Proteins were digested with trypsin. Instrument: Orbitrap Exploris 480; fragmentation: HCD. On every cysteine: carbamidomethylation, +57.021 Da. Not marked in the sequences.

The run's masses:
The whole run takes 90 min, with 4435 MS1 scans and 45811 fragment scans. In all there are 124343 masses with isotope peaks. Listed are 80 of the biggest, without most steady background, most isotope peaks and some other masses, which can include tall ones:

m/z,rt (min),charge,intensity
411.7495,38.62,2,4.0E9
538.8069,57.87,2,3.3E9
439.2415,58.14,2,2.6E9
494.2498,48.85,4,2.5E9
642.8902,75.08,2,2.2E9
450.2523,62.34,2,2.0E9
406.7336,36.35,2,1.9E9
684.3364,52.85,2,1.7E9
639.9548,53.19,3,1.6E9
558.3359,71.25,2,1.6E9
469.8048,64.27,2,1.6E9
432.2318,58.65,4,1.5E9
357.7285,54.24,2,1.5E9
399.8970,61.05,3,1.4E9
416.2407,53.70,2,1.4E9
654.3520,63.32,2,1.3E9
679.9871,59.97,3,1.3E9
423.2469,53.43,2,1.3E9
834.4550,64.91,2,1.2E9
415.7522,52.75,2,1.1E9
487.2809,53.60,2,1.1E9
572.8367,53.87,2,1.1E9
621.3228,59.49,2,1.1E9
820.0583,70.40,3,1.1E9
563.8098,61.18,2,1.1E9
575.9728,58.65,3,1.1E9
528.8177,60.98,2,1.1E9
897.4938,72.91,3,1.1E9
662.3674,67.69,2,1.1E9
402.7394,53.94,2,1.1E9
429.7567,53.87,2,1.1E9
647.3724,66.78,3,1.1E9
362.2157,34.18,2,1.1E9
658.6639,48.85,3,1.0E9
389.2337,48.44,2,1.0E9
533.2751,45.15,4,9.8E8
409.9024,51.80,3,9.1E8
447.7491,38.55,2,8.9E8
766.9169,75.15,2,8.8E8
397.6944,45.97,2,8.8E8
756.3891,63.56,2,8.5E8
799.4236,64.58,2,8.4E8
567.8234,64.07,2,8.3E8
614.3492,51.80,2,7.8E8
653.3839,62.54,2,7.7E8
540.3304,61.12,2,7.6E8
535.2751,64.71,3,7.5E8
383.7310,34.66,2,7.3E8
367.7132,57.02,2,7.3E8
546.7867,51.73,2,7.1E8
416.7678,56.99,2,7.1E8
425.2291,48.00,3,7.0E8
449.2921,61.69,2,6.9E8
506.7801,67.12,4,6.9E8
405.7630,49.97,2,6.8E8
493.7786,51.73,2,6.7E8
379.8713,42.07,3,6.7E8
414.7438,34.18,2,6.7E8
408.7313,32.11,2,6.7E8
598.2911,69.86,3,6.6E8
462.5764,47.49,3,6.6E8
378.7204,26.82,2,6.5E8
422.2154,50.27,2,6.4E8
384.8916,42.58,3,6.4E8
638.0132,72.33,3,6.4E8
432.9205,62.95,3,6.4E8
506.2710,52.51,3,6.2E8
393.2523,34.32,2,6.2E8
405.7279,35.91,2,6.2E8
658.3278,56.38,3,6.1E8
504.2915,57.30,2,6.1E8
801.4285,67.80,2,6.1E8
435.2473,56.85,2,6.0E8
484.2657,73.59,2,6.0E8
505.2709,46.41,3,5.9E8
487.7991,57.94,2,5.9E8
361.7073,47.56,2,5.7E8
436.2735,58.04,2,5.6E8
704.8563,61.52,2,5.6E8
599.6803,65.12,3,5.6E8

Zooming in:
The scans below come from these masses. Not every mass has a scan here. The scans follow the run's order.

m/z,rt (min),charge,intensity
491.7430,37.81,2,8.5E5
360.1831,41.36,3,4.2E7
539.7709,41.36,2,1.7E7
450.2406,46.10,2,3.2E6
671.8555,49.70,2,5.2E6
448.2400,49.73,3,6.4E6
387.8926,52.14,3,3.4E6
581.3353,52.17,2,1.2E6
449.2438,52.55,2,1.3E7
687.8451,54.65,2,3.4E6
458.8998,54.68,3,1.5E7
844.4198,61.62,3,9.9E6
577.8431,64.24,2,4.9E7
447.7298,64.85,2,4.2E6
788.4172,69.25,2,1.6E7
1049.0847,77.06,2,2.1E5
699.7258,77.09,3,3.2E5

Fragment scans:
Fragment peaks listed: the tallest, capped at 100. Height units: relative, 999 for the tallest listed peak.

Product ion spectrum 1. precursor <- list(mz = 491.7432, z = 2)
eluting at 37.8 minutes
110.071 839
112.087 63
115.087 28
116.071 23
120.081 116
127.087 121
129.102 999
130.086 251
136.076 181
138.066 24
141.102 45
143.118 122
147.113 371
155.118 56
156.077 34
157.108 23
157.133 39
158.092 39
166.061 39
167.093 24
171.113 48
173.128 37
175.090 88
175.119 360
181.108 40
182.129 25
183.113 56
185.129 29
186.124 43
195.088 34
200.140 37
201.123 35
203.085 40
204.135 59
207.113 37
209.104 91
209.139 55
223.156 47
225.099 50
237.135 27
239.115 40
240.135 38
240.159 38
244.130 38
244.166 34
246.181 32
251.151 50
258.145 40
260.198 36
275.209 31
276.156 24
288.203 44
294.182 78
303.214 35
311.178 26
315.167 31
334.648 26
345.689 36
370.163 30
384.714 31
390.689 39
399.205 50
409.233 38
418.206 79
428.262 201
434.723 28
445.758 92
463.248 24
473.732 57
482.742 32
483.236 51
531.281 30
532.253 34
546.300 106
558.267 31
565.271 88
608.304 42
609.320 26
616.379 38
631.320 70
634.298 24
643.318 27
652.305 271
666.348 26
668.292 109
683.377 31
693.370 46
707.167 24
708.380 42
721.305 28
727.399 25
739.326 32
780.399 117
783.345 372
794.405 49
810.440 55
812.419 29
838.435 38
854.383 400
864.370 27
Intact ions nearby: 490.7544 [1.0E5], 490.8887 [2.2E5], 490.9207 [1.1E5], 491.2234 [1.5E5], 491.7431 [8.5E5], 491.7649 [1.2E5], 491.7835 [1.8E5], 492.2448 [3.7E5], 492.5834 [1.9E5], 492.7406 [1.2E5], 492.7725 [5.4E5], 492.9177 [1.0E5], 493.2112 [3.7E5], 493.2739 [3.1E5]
Peak assignments: {"y1 +R": 175.119, "y6": 652.305, "y7 +M": 783.345, "y8 +A": 854.383, "b2 +KA": 200.140, "y1-H2O": 157.108, "y1-NH3": 158.092, "y6-H2O": 634.298, "b2-H2O": 182.129, "b2-NH3": 183.113, "precursor-H2O++": 482.742, "imm R-NH3": 112.087, "imm F": 120.081}
Assignment: KAMSFGADR
P(correct): 0.99
Other possibilities: none

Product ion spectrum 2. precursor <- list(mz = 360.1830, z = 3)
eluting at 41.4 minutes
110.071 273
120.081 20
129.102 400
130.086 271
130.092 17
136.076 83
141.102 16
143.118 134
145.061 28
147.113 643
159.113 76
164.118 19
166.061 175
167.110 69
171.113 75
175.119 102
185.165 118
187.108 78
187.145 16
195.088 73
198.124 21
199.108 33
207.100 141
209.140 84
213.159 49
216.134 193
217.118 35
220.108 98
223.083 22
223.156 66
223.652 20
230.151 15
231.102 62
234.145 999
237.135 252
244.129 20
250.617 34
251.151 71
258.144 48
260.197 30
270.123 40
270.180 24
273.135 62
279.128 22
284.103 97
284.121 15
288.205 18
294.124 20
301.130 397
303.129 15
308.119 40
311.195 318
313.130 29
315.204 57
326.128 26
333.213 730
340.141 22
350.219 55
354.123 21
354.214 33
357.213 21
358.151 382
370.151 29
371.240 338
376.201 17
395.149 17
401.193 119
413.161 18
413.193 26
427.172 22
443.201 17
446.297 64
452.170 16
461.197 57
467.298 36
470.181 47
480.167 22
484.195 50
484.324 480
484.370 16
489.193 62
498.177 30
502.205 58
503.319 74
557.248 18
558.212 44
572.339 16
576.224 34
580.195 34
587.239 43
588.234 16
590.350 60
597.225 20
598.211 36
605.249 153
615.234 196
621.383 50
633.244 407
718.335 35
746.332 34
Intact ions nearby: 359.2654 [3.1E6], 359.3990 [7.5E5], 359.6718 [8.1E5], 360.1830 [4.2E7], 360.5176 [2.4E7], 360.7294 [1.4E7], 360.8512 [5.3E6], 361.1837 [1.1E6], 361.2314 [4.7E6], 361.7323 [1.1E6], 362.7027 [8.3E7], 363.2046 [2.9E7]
Peak assignments: {"y1 +K": 147.113, "y2 +S": 234.145, "y3 +V": 333.213, "y3++": 167.110, "y4 +I": 446.297, "y4++": 223.652, "y5 +G": 503.319, "y6 +S": 590.350, "b2 +YH": 301.130, "b3 +G": 358.151, "b4 +M": 489.193, "b5 +S": 576.224, "b6 +G": 633.244, "b7 +I": 746.332, "y1-H2O": 129.102, "y1-NH3": 130.086, "y2-H2O": 216.134, "y2-NH3": 217.118, "y3-H2O": 315.204, "y6-H2O": 572.339, "b3-H2O": 340.141, "b5-H2O": 558.212, "b6-H2O": 615.234, "b6-H2O++": 308.119, "a2": 273.135, "a4": 461.197, "a6": 605.249, "a7": 718.335, "int(GI-CO)": 143.118, "int(SG)": 145.061, "int(VS-CO)": 159.113, "int(GI)": 171.113, "int(IV-CO)": 185.165, "int(VS)": 187.108, "int(HG)": 195.088, "int(IV)": 213.159, "int(SGI)": 258.144, "int(GIV)": 270.180, "int(HGM)": 326.128, "int(SGIV)": 357.213, "int(HGMS)": 413.161, "imm H": 110.071, "imm Y": 136.076}
Assignment: YHGMSGIVSK
P(correct): 0.99
Other possibilities: none

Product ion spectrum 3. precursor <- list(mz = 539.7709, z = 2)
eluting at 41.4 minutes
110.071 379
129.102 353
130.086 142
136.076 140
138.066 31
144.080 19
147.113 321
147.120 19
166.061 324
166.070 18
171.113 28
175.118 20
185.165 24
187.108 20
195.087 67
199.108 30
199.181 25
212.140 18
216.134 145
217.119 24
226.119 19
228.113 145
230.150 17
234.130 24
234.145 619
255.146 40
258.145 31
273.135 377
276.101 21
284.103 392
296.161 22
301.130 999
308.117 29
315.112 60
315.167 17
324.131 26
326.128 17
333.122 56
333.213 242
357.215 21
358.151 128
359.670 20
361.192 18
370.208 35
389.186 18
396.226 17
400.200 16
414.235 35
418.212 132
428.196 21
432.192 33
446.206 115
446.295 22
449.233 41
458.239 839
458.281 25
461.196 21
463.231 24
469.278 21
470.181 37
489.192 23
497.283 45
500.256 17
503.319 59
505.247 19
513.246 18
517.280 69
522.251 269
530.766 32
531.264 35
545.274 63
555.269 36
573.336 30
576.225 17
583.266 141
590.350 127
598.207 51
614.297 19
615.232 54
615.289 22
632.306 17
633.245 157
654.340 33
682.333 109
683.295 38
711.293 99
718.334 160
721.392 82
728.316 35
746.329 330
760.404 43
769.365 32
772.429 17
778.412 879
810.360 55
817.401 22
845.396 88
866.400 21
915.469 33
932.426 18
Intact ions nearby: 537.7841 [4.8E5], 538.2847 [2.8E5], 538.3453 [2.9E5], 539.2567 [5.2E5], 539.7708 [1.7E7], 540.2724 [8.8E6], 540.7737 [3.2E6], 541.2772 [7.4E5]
Same neutral mass as scan 2, in a different charge state and at about the same time. Recurring here: scan 2's b6, b7, y1, y2, y3, y4, y5 and y6.
Peak assignments: {"y1 +K": 147.113, "y2 +S": 234.145, "y3 +V": 333.213, "y4 +I": 446.295, "y5 +G": 503.319, "y6 +S": 590.350, "y7 +M": 721.392, "y8 +G": 778.412, "y9 +H": 915.469, "y9++": 458.239, "b2 +YH": 301.130, "b3 +G": 358.151, "b4 +M": 489.192, "b5 +S": 576.225, "b6 +G": 633.245, "b7 +I": 746.329, "b8 +V": 845.396, "b9 +S": 932.426, "y1-H2O": 129.102, "y1-NH3": 130.086, "y2-H2O": 216.134, "y2-NH3": 217.119, "y8-H2O": 760.404, "y9-H2O++": 449.233, "b6-H2O": 615.232, "b6-H2O++": 308.117, "b7-H2O": 728.316, "a2": 273.135, "a4": 461.196, "a7": 718.334, "a8": 817.401, "precursor-H2O++": 530.766, "int(GI)": 171.113, "int(VS)": 187.108, "int(HG)": 195.087, "int(SGI)": 258.145, "int(GMS)": 276.101, "int(HGM)": 326.128, "int(GMSG)": 333.122, "int(SGIV)": 357.215, "int(MSGI)": 389.186, "imm H": 110.071, "imm Y": 136.076, "precursor-H2O++ isotope": 531.264}
Assignment: YHGMSGIVSK
P(correct): 0.99
Other possibilities: none

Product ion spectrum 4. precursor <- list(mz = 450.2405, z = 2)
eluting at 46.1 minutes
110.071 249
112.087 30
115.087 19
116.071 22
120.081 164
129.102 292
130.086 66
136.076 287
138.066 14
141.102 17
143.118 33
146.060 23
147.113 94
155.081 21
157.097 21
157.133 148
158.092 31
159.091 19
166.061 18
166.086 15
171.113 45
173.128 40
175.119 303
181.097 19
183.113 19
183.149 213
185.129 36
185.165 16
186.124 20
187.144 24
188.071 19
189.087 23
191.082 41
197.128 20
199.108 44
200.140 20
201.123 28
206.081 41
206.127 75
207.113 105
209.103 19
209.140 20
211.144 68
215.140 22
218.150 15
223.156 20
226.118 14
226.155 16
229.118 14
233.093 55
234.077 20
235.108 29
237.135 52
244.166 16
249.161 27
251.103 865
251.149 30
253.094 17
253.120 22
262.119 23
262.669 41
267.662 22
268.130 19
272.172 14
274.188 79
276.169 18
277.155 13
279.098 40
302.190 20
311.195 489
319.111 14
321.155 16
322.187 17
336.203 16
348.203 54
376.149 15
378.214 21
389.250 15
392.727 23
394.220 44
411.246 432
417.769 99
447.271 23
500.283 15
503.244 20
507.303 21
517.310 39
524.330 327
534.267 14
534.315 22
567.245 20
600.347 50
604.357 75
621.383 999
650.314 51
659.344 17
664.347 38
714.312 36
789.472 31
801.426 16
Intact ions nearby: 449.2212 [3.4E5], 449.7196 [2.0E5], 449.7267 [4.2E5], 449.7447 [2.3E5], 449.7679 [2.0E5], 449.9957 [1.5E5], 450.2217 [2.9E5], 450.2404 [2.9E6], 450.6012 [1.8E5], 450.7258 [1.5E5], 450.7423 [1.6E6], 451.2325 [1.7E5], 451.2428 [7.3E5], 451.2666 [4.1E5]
Peak assignments: none
Assignment: unidentified

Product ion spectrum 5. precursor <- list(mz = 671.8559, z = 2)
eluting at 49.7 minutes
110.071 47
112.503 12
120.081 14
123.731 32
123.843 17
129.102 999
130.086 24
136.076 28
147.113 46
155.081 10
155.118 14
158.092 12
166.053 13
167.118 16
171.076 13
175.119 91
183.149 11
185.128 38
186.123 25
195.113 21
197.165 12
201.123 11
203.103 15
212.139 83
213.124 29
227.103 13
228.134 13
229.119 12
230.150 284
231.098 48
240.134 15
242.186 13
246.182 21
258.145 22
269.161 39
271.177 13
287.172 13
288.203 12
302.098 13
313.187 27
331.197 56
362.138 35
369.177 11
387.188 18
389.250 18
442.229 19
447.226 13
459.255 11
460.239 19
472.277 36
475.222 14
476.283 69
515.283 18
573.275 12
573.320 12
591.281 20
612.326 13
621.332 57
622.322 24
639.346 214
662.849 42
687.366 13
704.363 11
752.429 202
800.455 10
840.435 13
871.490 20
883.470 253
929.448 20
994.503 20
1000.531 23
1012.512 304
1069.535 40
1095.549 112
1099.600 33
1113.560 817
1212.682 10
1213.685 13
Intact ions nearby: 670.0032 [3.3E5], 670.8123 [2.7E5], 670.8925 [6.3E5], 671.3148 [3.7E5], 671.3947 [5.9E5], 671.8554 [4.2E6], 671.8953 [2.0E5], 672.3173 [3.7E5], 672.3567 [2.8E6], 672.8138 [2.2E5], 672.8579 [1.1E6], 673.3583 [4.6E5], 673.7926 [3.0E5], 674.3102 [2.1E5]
Peak assignments: {"y1 +R": 175.119, "y2 +L": 288.203, "y3 +T": 389.250, "y4 +S": 476.283, "y5 +Y": 639.346, "y6 +I": 752.429, "y7 +M": 883.470, "y8 +E": 1012.512, "y9 +T": 1113.560, "y10++ +K": 621.332, "b2 +TK": 230.150, "b3 +T": 331.197, "b4 +E": 460.239, "b5 +M": 591.281, "b6 +I": 704.363, "y1-NH3": 158.092, "y2-NH3": 271.177, "y4-NH3": 459.255, "y5-NH3": 622.322, "y8-H2O": 994.503, "y9-H2O": 1095.549, "y10-H2O++": 612.326, "b2-H2O": 212.139, "b2-NH3": 213.124, "b3-H2O": 313.187, "b4-H2O": 442.229, "b5-H2O": 573.275, "precursor-H2O++": 662.849, "int(TE-CO)": 203.103, "int(TE)": 231.098, "int(TEM)": 362.138, "int(TEMI)": 475.222, "imm Y": 136.076}
Assignment: TKTEMIYSTLR
P(correct): 0.99
Other possibilities: none

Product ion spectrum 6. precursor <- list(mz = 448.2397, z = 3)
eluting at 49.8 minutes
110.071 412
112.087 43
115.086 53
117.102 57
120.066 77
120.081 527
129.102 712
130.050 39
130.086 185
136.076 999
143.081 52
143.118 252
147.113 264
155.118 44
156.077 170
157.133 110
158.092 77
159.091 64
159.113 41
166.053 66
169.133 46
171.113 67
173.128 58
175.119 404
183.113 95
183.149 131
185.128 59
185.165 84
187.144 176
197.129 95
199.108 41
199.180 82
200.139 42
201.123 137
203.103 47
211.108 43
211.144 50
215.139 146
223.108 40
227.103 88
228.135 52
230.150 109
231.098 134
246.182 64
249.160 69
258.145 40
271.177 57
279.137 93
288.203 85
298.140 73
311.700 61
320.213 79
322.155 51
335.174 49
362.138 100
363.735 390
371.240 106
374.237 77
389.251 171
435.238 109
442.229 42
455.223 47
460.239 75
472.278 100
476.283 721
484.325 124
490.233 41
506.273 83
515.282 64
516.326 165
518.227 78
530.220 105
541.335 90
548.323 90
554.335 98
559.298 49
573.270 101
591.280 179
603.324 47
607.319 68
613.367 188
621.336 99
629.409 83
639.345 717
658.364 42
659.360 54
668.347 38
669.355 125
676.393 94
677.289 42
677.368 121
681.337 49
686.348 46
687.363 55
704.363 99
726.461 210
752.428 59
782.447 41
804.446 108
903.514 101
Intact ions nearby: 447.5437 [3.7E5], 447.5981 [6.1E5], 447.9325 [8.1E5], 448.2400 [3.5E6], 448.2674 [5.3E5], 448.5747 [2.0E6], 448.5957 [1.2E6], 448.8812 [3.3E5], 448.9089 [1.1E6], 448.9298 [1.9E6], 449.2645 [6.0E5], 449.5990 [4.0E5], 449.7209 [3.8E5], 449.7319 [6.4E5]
The same neutral mass as scan 5, at another charge and at about the same time. Recurring here: that scan's b6, y1, y2, y3, y4, y5, y6 and y10++.
Peak assignments: {"y1 +R": 175.119, "y2 +L": 288.203, "y3 +T": 389.251, "y4 +S": 476.283, "y5 +Y": 639.345, "y6 +I": 752.428, "y10++": 621.336, "b2 +TK": 230.150, "b4 +TE": 460.239, "b5 +M": 591.280, "b6 +I": 704.363, "y1-NH3": 158.092, "y2-NH3": 271.177, "y3-H2O": 371.240, "b5-H2O": 573.270, "b6-H2O": 686.348, "int(TEM)": 362.138, "int(KTEM)": 490.233, "imm R-NH3": 112.087, "imm Y": 136.076}
Assignment: TKTEMIYSTLR
P(correct): 0.99
Other possibilities: none

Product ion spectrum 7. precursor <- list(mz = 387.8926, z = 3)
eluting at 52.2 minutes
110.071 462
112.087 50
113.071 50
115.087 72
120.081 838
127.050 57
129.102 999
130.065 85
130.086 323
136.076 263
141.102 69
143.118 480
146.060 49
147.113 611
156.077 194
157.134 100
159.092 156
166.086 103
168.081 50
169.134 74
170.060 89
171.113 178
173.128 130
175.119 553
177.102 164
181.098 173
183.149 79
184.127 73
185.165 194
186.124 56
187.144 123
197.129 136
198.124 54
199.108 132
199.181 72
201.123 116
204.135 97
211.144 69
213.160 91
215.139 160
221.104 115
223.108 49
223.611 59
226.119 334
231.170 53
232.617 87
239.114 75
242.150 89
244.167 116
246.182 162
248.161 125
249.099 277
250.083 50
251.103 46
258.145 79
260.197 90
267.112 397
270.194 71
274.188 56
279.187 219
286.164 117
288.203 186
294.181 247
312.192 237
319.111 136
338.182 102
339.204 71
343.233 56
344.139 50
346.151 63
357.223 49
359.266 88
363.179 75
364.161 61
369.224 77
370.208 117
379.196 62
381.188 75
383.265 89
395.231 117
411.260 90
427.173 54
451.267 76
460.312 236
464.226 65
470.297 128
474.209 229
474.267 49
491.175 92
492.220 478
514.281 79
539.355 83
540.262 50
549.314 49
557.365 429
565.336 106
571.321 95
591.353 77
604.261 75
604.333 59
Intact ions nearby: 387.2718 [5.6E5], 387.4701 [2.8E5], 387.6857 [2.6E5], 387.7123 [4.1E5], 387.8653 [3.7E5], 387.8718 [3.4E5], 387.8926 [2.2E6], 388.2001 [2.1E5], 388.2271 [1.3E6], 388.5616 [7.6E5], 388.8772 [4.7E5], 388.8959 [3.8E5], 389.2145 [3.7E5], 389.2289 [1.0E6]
Peak assignments: {"y1 +K": 147.113, "y2 +V": 246.182, "y3 +L": 359.266, "y4 +T": 460.312, "y5 +P": 557.365, "y5++": 279.187, "b2 +EH": 267.112, "b3 +P": 364.161, "b4 +Q": 492.220, "y1-H2O": 129.102, "y1-NH3": 130.086, "y5-H2O": 539.355, "b2-H2O": 249.099, "b3-H2O": 346.151, "b4-H2O": 474.209, "a2": 239.114, "a4": 464.226, "int(IPT-H2O)": 294.181, "int(IPT)": 312.192, "int(PQI)": 339.204, "int(HPQ)": 363.179, "int(PTLV)": 411.260, "imm H": 110.071}
Assignment: EHPQIPTLVK
P(correct): 0.99
Other possibilities: none

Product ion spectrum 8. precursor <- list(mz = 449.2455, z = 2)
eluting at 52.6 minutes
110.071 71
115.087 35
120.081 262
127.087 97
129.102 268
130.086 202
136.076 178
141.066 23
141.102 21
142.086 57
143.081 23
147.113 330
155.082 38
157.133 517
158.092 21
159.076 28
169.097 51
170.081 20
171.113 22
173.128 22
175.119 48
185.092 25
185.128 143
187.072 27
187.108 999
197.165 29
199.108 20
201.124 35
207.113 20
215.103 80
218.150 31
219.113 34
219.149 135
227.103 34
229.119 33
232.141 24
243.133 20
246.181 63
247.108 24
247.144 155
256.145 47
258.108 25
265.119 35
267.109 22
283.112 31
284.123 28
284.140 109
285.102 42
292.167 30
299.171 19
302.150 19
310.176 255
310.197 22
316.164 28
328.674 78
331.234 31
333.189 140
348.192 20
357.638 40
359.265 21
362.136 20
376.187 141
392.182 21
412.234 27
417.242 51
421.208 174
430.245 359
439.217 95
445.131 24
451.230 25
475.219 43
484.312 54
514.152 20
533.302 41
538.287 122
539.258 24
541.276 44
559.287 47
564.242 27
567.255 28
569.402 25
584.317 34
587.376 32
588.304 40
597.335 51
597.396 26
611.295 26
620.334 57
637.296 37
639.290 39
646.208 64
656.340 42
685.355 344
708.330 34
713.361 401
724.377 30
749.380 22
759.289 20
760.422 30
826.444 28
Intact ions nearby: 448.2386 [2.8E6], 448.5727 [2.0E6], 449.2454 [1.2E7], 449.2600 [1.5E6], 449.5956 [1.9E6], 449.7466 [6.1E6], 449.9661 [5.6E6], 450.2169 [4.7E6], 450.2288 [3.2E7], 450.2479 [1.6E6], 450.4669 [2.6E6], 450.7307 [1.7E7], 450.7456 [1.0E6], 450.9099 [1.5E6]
Peak assignments: {"y1 +K": 147.113, "y2 +W": 333.189, "y3 +P": 430.245, "y4 +E": 559.287, "y5 +P": 656.340, "y5++": 328.674, "y6 +G": 713.361, "y7 +L": 826.444, "b2 +AL": 185.128, "y1-H2O": 129.102, "y1-NH3": 130.086, "y2-NH3": 316.164, "y3-H2O": 412.234, "y4-H2O": 541.276, "a2": 157.133, "int(GPE)": 284.123}
Assignment: ALGPEPWK
P(correct): 0.99
Other possibilities: none
Further peaks fit a co-eluting peptide: M[+15.9949]HCSNLAADALHEAIK [z=4] - b2 285.102, y3 331.234, b3 445.131, y5 597.335, b5 646.208, b6 759.289

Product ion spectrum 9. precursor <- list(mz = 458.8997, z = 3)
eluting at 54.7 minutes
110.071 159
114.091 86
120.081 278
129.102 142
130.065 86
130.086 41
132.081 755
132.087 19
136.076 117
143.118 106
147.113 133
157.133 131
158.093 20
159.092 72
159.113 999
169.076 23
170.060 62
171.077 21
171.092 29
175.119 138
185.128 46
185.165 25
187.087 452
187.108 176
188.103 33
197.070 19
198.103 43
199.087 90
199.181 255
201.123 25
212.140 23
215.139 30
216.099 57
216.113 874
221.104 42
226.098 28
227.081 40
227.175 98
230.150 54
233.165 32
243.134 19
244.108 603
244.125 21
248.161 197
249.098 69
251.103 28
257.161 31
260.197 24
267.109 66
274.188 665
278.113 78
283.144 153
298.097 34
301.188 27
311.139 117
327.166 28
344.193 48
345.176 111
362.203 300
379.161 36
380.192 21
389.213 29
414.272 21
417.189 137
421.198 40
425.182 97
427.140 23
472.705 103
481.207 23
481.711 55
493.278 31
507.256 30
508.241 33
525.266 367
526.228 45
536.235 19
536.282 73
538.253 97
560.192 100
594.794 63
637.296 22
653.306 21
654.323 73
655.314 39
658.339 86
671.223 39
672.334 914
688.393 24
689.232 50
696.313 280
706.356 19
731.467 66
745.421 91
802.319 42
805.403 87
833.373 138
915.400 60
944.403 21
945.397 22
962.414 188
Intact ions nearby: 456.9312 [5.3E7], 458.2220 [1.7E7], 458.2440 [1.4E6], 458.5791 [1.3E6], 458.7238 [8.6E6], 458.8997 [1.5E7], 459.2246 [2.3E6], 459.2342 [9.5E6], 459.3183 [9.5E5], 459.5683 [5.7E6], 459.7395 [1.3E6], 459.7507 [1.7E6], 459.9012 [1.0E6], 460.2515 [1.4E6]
Peak assignments: {"y1 +R": 175.119, "y2 +V": 274.188, "y3 +D": 389.213, "y4 +F": 536.282, "y5 +C": 696.313, "y6 +H": 833.373, "y6++": 417.189, "y7 +E": 962.414, "y7++": 481.711, "y8++ +I": 538.253, "y9++ +L": 594.794, "b2 +SV": 187.108, "y1-NH3": 158.093, "y2-NH3": 257.161, "y7-H2O": 944.403, "y7-H2O++": 472.705, "a2": 159.113, "int(IEH)": 380.192, "int(EHC)": 427.140, "int(LIEH)": 493.278, "int(HCFD)": 560.192, "imm H": 110.071, "imm F": 120.081}
Assignment: SVLIEHCFDVR
P(correct): 0.99
Other possibilities: none

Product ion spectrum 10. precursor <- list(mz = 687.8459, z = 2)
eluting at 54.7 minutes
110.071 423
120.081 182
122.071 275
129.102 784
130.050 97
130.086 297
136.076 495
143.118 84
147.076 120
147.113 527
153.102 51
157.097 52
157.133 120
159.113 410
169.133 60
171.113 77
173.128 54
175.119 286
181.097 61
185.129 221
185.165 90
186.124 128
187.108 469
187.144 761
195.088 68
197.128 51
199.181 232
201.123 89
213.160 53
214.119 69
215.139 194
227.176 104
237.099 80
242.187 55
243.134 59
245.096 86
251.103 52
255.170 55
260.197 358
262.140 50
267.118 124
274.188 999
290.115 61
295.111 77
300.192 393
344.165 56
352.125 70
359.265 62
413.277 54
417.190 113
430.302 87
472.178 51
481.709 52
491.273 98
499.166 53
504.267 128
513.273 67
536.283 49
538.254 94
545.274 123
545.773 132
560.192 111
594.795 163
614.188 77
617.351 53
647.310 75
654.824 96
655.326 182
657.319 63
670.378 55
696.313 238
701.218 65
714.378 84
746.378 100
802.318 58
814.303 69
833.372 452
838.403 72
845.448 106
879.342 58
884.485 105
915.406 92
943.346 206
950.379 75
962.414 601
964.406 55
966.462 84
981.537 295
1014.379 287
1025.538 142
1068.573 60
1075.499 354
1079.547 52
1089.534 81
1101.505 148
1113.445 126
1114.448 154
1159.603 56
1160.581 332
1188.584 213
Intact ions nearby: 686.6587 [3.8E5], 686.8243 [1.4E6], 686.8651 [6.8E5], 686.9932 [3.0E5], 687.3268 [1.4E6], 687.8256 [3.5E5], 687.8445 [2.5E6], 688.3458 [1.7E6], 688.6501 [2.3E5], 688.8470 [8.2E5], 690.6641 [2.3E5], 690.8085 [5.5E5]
The same neutral mass as scan 9, in a different charge state and at about the same time. Recurring here: that scan's y4, y5, y6, y6++, y7, y7++, y8++ and y9++.
Peak assignments: {"y1 +R": 175.119, "y2 +V": 274.188, "y4 +FD": 536.283, "y5 +C": 696.313, "y6 +H": 833.372, "y6++": 417.190, "y7 +E": 962.414, "y7++": 481.709, "y8 +I": 1075.499, "y8++": 538.254, "y9 +L": 1188.584, "y9++": 594.795, "b2 +SV": 187.108, "b3 +L": 300.192, "b4 +I": 413.277, "b9": 1101.505, "a2": 159.113, "int(HCFD)": 560.192, "imm H": 110.071, "imm F": 120.081}
Assignment: SVLIEHCFDVR
P(correct): 0.99
Other possibilities: none

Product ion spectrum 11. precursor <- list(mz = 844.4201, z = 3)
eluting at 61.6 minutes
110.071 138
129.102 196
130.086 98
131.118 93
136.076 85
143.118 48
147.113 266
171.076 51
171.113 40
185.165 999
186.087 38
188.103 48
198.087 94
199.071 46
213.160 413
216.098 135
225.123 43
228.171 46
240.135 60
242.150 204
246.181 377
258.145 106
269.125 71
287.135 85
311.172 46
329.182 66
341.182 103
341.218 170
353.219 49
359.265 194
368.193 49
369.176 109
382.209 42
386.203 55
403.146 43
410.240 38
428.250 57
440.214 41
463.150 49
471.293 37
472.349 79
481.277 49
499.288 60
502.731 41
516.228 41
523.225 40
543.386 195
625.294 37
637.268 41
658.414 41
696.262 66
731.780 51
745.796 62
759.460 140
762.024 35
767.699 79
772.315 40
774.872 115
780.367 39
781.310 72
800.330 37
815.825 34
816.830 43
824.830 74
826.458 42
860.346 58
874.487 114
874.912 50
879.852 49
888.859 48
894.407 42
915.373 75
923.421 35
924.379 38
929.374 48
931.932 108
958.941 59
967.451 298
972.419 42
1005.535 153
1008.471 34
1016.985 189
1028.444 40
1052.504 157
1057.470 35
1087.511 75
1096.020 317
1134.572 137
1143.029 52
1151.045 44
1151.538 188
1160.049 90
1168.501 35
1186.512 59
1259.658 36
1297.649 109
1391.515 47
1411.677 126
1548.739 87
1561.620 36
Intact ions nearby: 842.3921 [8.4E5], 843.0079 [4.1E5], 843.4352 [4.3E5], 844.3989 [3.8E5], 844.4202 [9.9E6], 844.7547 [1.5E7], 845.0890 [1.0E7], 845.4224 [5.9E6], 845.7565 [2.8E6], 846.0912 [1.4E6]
Peak assignments: {"y1 +K": 147.113, "y2 +V": 246.181, "y3 +I": 359.265, "y4 +L": 472.349, "y5 +A": 543.386, "y6 +D": 658.414, "y7 +T": 759.460, "y8 +D": 874.487, "y9 +M": 1005.535, "y10 +E": 1134.572, "y12 +NY": 1411.677, "y13 +H": 1548.739, "y13++": 774.872, "y15++ +AE": 874.912, "y16++ +N": 931.932, "y17++ +A": 967.451, "y18++ +V": 1016.985, "y19++ +A": 1052.504, "y20++ +S": 1096.020, "y21++ +Q": 1160.049, "b2 +VL": 213.160, "b3 +Q": 341.218, "b4 +S": 428.250, "b5 +A": 499.288, "y1-H2O": 129.102, "y1-NH3": 130.086, "y2-H2O": 228.171, "y16-NH3++": 923.421, "y17-NH3++": 958.941, "y18-NH3++": 1008.471, "y20-NH3++": 1087.511, "y21-H2O++": 1151.045, "y21-NH3++": 1151.538, "b4-H2O": 410.240, "b5-H2O": 481.277, "a2": 185.165, "a5": 471.293, "int(AV-CO)": 143.118, "int(AV)": 171.113, "int(AN)": 186.087, "int(QS-CO)": 188.103, "int(QS-H2O)": 198.087, "int(QS)": 216.098, "int(SAV-H2O)": 240.135, "int(LQ)": 242.150, "int(SAV)": 258.145, "int(QSA-H2O)": 269.125, "int(QSA)": 287.135, "int(LQS-H2O)": 311.172, "int(LQS)": 329.182, "int(QSAV)": 386.203, "int(DTDA)": 403.146, "int(MDTD)": 463.150, "imm H": 110.071, "imm Y": 136.076}
Assignment: VLQSAVANAEHNYEMDTDALIVK
P(correct): 0.99
Other possibilities: none

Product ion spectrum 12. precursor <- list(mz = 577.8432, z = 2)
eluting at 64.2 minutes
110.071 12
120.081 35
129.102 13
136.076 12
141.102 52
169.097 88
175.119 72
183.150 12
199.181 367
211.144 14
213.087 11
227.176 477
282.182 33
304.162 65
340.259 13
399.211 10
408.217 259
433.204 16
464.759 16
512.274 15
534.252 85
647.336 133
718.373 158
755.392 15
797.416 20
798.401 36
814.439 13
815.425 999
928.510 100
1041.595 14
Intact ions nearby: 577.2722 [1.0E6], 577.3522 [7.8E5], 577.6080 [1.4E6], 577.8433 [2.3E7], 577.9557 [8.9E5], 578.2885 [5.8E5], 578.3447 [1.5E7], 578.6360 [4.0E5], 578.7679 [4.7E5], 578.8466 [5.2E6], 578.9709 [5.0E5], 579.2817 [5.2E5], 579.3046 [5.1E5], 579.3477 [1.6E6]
Peak assignments: {"y1 +R": 175.119, "y2 +E": 304.162, "y3 +E": 433.204, "y4 +T": 534.252, "y5 +L": 647.336, "y6 +A": 718.373, "y7 +P": 815.425, "y7++": 408.217, "y8 +I": 928.510, "y8++": 464.759, "y9 +L": 1041.595, "b2 +LL": 227.176, "b3 +I": 340.259, "y7-H2O": 797.416, "y7-NH3": 798.401, "y7-H2O++": 399.211, "a2": 199.181, "int(PA-CO)": 141.102, "int(PA)": 169.097, "int(IP-CO)": 183.150, "int(IP)": 211.144, "int(IPA)": 282.182, "int(PALTE)": 512.274}
Assignment: LLIPALTEER
P(correct): 0.99
Other possibilities: none

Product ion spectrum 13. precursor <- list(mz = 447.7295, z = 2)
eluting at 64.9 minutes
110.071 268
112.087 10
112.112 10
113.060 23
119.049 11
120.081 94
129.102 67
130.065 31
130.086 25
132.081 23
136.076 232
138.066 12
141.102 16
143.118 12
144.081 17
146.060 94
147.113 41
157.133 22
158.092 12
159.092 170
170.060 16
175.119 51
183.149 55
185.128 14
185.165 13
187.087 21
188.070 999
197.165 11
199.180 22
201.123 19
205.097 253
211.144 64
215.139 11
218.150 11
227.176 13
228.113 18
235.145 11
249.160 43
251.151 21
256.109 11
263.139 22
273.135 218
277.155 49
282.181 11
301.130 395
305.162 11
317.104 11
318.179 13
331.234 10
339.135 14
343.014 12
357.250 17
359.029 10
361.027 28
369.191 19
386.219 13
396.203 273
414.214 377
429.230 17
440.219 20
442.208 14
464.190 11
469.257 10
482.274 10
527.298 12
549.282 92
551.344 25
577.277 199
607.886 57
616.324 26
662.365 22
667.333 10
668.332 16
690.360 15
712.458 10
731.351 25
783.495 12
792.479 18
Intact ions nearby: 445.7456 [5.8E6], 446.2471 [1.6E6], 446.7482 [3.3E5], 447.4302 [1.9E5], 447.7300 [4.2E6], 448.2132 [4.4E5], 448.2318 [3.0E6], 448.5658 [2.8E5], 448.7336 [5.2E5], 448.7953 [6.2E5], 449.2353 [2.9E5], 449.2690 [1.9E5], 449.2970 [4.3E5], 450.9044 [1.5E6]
Peak assignments: none
Assignment: unknown

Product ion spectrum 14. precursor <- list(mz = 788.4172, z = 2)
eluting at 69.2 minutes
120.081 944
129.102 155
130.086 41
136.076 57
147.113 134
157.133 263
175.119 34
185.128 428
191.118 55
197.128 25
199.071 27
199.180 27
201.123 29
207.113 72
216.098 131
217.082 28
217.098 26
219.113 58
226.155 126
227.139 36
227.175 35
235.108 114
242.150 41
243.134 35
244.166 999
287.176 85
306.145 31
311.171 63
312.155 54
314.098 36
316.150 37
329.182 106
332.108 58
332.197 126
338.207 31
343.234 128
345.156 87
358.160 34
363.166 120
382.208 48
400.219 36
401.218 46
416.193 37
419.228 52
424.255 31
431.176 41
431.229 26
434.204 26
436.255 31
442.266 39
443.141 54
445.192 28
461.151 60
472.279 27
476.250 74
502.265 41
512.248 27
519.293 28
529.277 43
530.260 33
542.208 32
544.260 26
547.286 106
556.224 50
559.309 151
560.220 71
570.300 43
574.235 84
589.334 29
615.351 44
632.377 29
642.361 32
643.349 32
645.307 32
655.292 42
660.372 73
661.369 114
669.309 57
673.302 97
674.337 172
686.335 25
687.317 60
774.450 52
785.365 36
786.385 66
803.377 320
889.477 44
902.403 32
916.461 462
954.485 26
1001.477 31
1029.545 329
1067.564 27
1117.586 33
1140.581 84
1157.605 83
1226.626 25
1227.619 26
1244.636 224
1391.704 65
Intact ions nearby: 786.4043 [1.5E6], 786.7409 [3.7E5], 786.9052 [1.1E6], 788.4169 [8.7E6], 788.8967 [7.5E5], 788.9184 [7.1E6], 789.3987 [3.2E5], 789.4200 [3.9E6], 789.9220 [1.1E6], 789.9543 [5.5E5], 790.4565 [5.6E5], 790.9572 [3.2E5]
Peak assignments: {"y1 +K": 147.113, "y2 +P": 244.166, "y3 +V": 343.234, "y4 +E": 472.279, "y5 +S": 559.309, "y6 +D": 674.337, "y7 +E": 803.377, "y8 +L": 916.461, "y9 +L": 1029.545, "y10 +Q": 1157.605, "y11 +S": 1244.636, "y12 +F": 1391.704, "b2 +LA": 185.128, "b3 +F": 332.197, "b4 +S": 419.228, "b5 +Q": 547.286, "b6 +L": 660.372, "y1-H2O": 129.102, "y1-NH3": 130.086, "y2-H2O": 226.155, "y2-NH3": 227.139, "y7-H2O": 785.365, "y10-NH3": 1140.581, "y10-H2O++": 570.300, "y11-H2O": 1226.626, "y11-NH3": 1227.619, "b4-H2O": 401.218, "b5-H2O": 529.277, "b5-NH3": 530.260, "b6-H2O": 642.361, "b6-NH3": 643.349, "a2": 157.133, "a5": 519.293, "a6": 632.377, "int(AF-CO)": 191.118, "int(VP)": 197.128, "int(SE-H2O)": 199.071, "int(LL-CO)": 199.180, "int(FS-CO)": 207.113, "int(SQ)": 216.098, "int(SE)": 217.082, "int(FS-H2O)": 217.098, "int(AF)": 219.113, "int(LL)": 227.175, "int(FS)": 235.108, "int(QL)": 242.150, "int(LE)": 243.134, "int(AFS)": 306.145, "int(SQL-H2O)": 311.171, "int(EDS-H2O)": 314.098, "int(SEV)": 316.150, "int(SQL)": 329.182, "int(EDS)": 332.108, "int(FSQ-H2O)": 345.156, "int(LED)": 358.160, "int(FSQ)": 363.166, "int(DSEV)": 431.176, "int(AFSQ)": 434.204, "int(SQLL)": 442.266, "int(LEDS)": 445.192, "int(EDSE)": 461.151, "int(FSQL)": 476.250, "imm F": 120.081}
Assignment: LAFSQLLEDSEVPK
P(correct): 0.99
Other possibilities: none

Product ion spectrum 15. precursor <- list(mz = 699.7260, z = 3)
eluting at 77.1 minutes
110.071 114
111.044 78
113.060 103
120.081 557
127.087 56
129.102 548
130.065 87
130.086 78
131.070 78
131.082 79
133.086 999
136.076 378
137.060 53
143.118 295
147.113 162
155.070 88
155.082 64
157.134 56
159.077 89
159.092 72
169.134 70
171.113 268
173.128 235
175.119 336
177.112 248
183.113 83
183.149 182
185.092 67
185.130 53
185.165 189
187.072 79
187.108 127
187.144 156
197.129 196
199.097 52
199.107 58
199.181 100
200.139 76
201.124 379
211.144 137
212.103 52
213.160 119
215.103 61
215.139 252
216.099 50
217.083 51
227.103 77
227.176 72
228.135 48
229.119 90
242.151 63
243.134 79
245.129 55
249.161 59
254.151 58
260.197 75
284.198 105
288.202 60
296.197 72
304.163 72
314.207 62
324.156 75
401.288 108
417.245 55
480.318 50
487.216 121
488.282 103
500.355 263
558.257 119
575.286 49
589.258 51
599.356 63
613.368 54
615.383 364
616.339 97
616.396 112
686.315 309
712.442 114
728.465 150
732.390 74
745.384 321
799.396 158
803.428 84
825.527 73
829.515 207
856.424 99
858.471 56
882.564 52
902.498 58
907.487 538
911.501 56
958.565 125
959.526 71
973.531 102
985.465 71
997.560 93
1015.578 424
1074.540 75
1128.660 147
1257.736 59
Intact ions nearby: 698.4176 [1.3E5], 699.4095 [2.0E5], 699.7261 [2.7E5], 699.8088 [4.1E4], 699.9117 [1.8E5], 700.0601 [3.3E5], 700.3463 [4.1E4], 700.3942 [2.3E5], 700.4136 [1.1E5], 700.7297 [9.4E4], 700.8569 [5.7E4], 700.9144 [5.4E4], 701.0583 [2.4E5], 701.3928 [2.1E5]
Peak assignments: {"y1 +R": 175.119, "y2 +I": 288.202, "y3 +I": 401.288, "y4 +V": 500.355, "y5 +D": 615.383, "y6 +L": 728.465, "y7 +T": 829.515, "y8 +E": 958.565, "y9 +G": 1015.578, "y10 +I": 1128.660, "y16++": 907.487, "b2 +GL": 171.113, "b3 +I": 284.198, "y9-H2O": 997.560, "a2": 143.118, "int(PPE)": 324.156, "int(PPEY)": 487.216, "int(PPEYA)": 558.257, "int(PEYAQ)": 589.258, "int(PPEYAQ)": 686.315, "imm Y": 136.076}
Assignment: GLIPPEYAQIGETLDVIIR
P(correct): 0.99
Other possibilities: none

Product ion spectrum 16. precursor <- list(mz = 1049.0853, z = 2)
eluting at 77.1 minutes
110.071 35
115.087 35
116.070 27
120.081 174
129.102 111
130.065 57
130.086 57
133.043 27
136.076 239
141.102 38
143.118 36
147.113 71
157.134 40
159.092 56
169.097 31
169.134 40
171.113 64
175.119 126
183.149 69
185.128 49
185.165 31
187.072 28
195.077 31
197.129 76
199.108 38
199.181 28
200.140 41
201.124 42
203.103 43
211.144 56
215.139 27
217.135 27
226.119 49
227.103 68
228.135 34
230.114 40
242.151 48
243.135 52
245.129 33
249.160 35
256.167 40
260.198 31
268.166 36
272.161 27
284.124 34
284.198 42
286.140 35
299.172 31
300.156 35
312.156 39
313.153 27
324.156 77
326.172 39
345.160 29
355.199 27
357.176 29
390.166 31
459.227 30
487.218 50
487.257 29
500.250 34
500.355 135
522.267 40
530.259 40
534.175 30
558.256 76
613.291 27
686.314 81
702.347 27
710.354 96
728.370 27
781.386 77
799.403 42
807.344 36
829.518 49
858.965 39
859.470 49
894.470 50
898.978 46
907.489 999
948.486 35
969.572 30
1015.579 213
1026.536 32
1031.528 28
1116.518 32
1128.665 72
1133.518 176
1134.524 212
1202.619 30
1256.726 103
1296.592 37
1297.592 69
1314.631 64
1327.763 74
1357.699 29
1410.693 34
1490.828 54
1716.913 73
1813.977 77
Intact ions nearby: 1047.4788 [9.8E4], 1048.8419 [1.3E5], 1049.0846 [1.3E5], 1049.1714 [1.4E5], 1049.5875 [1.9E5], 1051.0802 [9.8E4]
Same neutral mass as scan 15, in a different charge state and at about the same time. Shared peaks include that scan's b2, b3, y1, y4, y7, y9, y10 and y16++.
Peak assignments: {"y1 +R": 175.119, "y4 +VII": 500.355, "y7 +TLD": 829.518, "y9 +GE": 1015.579, "y10 +I": 1128.665, "y11 +Q": 1256.726, "y12 +A": 1327.763, "y13 +Y": 1490.828, "y15 +PE": 1716.913, "y15++": 858.965, "y16 +P": 1813.977, "y16++": 907.489, "b2 +GL": 171.113, "b3 +I": 284.198, "y16-NH3++": 898.978, "a2": 143.118, "int(QIG)": 299.172, "int(IGE)": 300.156, "int(PPE)": 324.156, "int(PEY)": 390.166, "int(PPEY)": 487.218, "int(PPEYA)": 558.256, "int(PPEYAQ)": 686.314, "int(PEYAQI)": 702.347, "imm Y": 136.076, "y15++ isotope": 859.470}
Assignment: GLIPPEYAQIGETLDVIIR
P(correct): 0.99
Other possibilities: none

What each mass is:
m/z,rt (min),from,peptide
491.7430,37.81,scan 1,KAMSFGADR
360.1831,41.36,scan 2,YHGMSGIVSK
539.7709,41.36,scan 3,YHGMSGIVSK
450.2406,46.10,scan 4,unknown
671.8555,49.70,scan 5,TKTEMIYSTLR
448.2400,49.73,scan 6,TKTEMIYSTLR
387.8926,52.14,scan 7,EHPQIPTLVK
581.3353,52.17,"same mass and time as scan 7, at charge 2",EHPQIPTLVK
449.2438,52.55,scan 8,ALGPEPWK
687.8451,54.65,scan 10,SVLIEHCFDVR
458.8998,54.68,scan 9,SVLIEHCFDVR
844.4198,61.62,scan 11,VLQSAVANAEHNYEMDTDALIVK
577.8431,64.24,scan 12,LLIPALTEER
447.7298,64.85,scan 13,unknown
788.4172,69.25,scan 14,LAFSQLLEDSEVPK
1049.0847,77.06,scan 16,GLIPPEYAQIGETLDVIIR
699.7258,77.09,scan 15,GLIPPEYAQIGETLDVIIR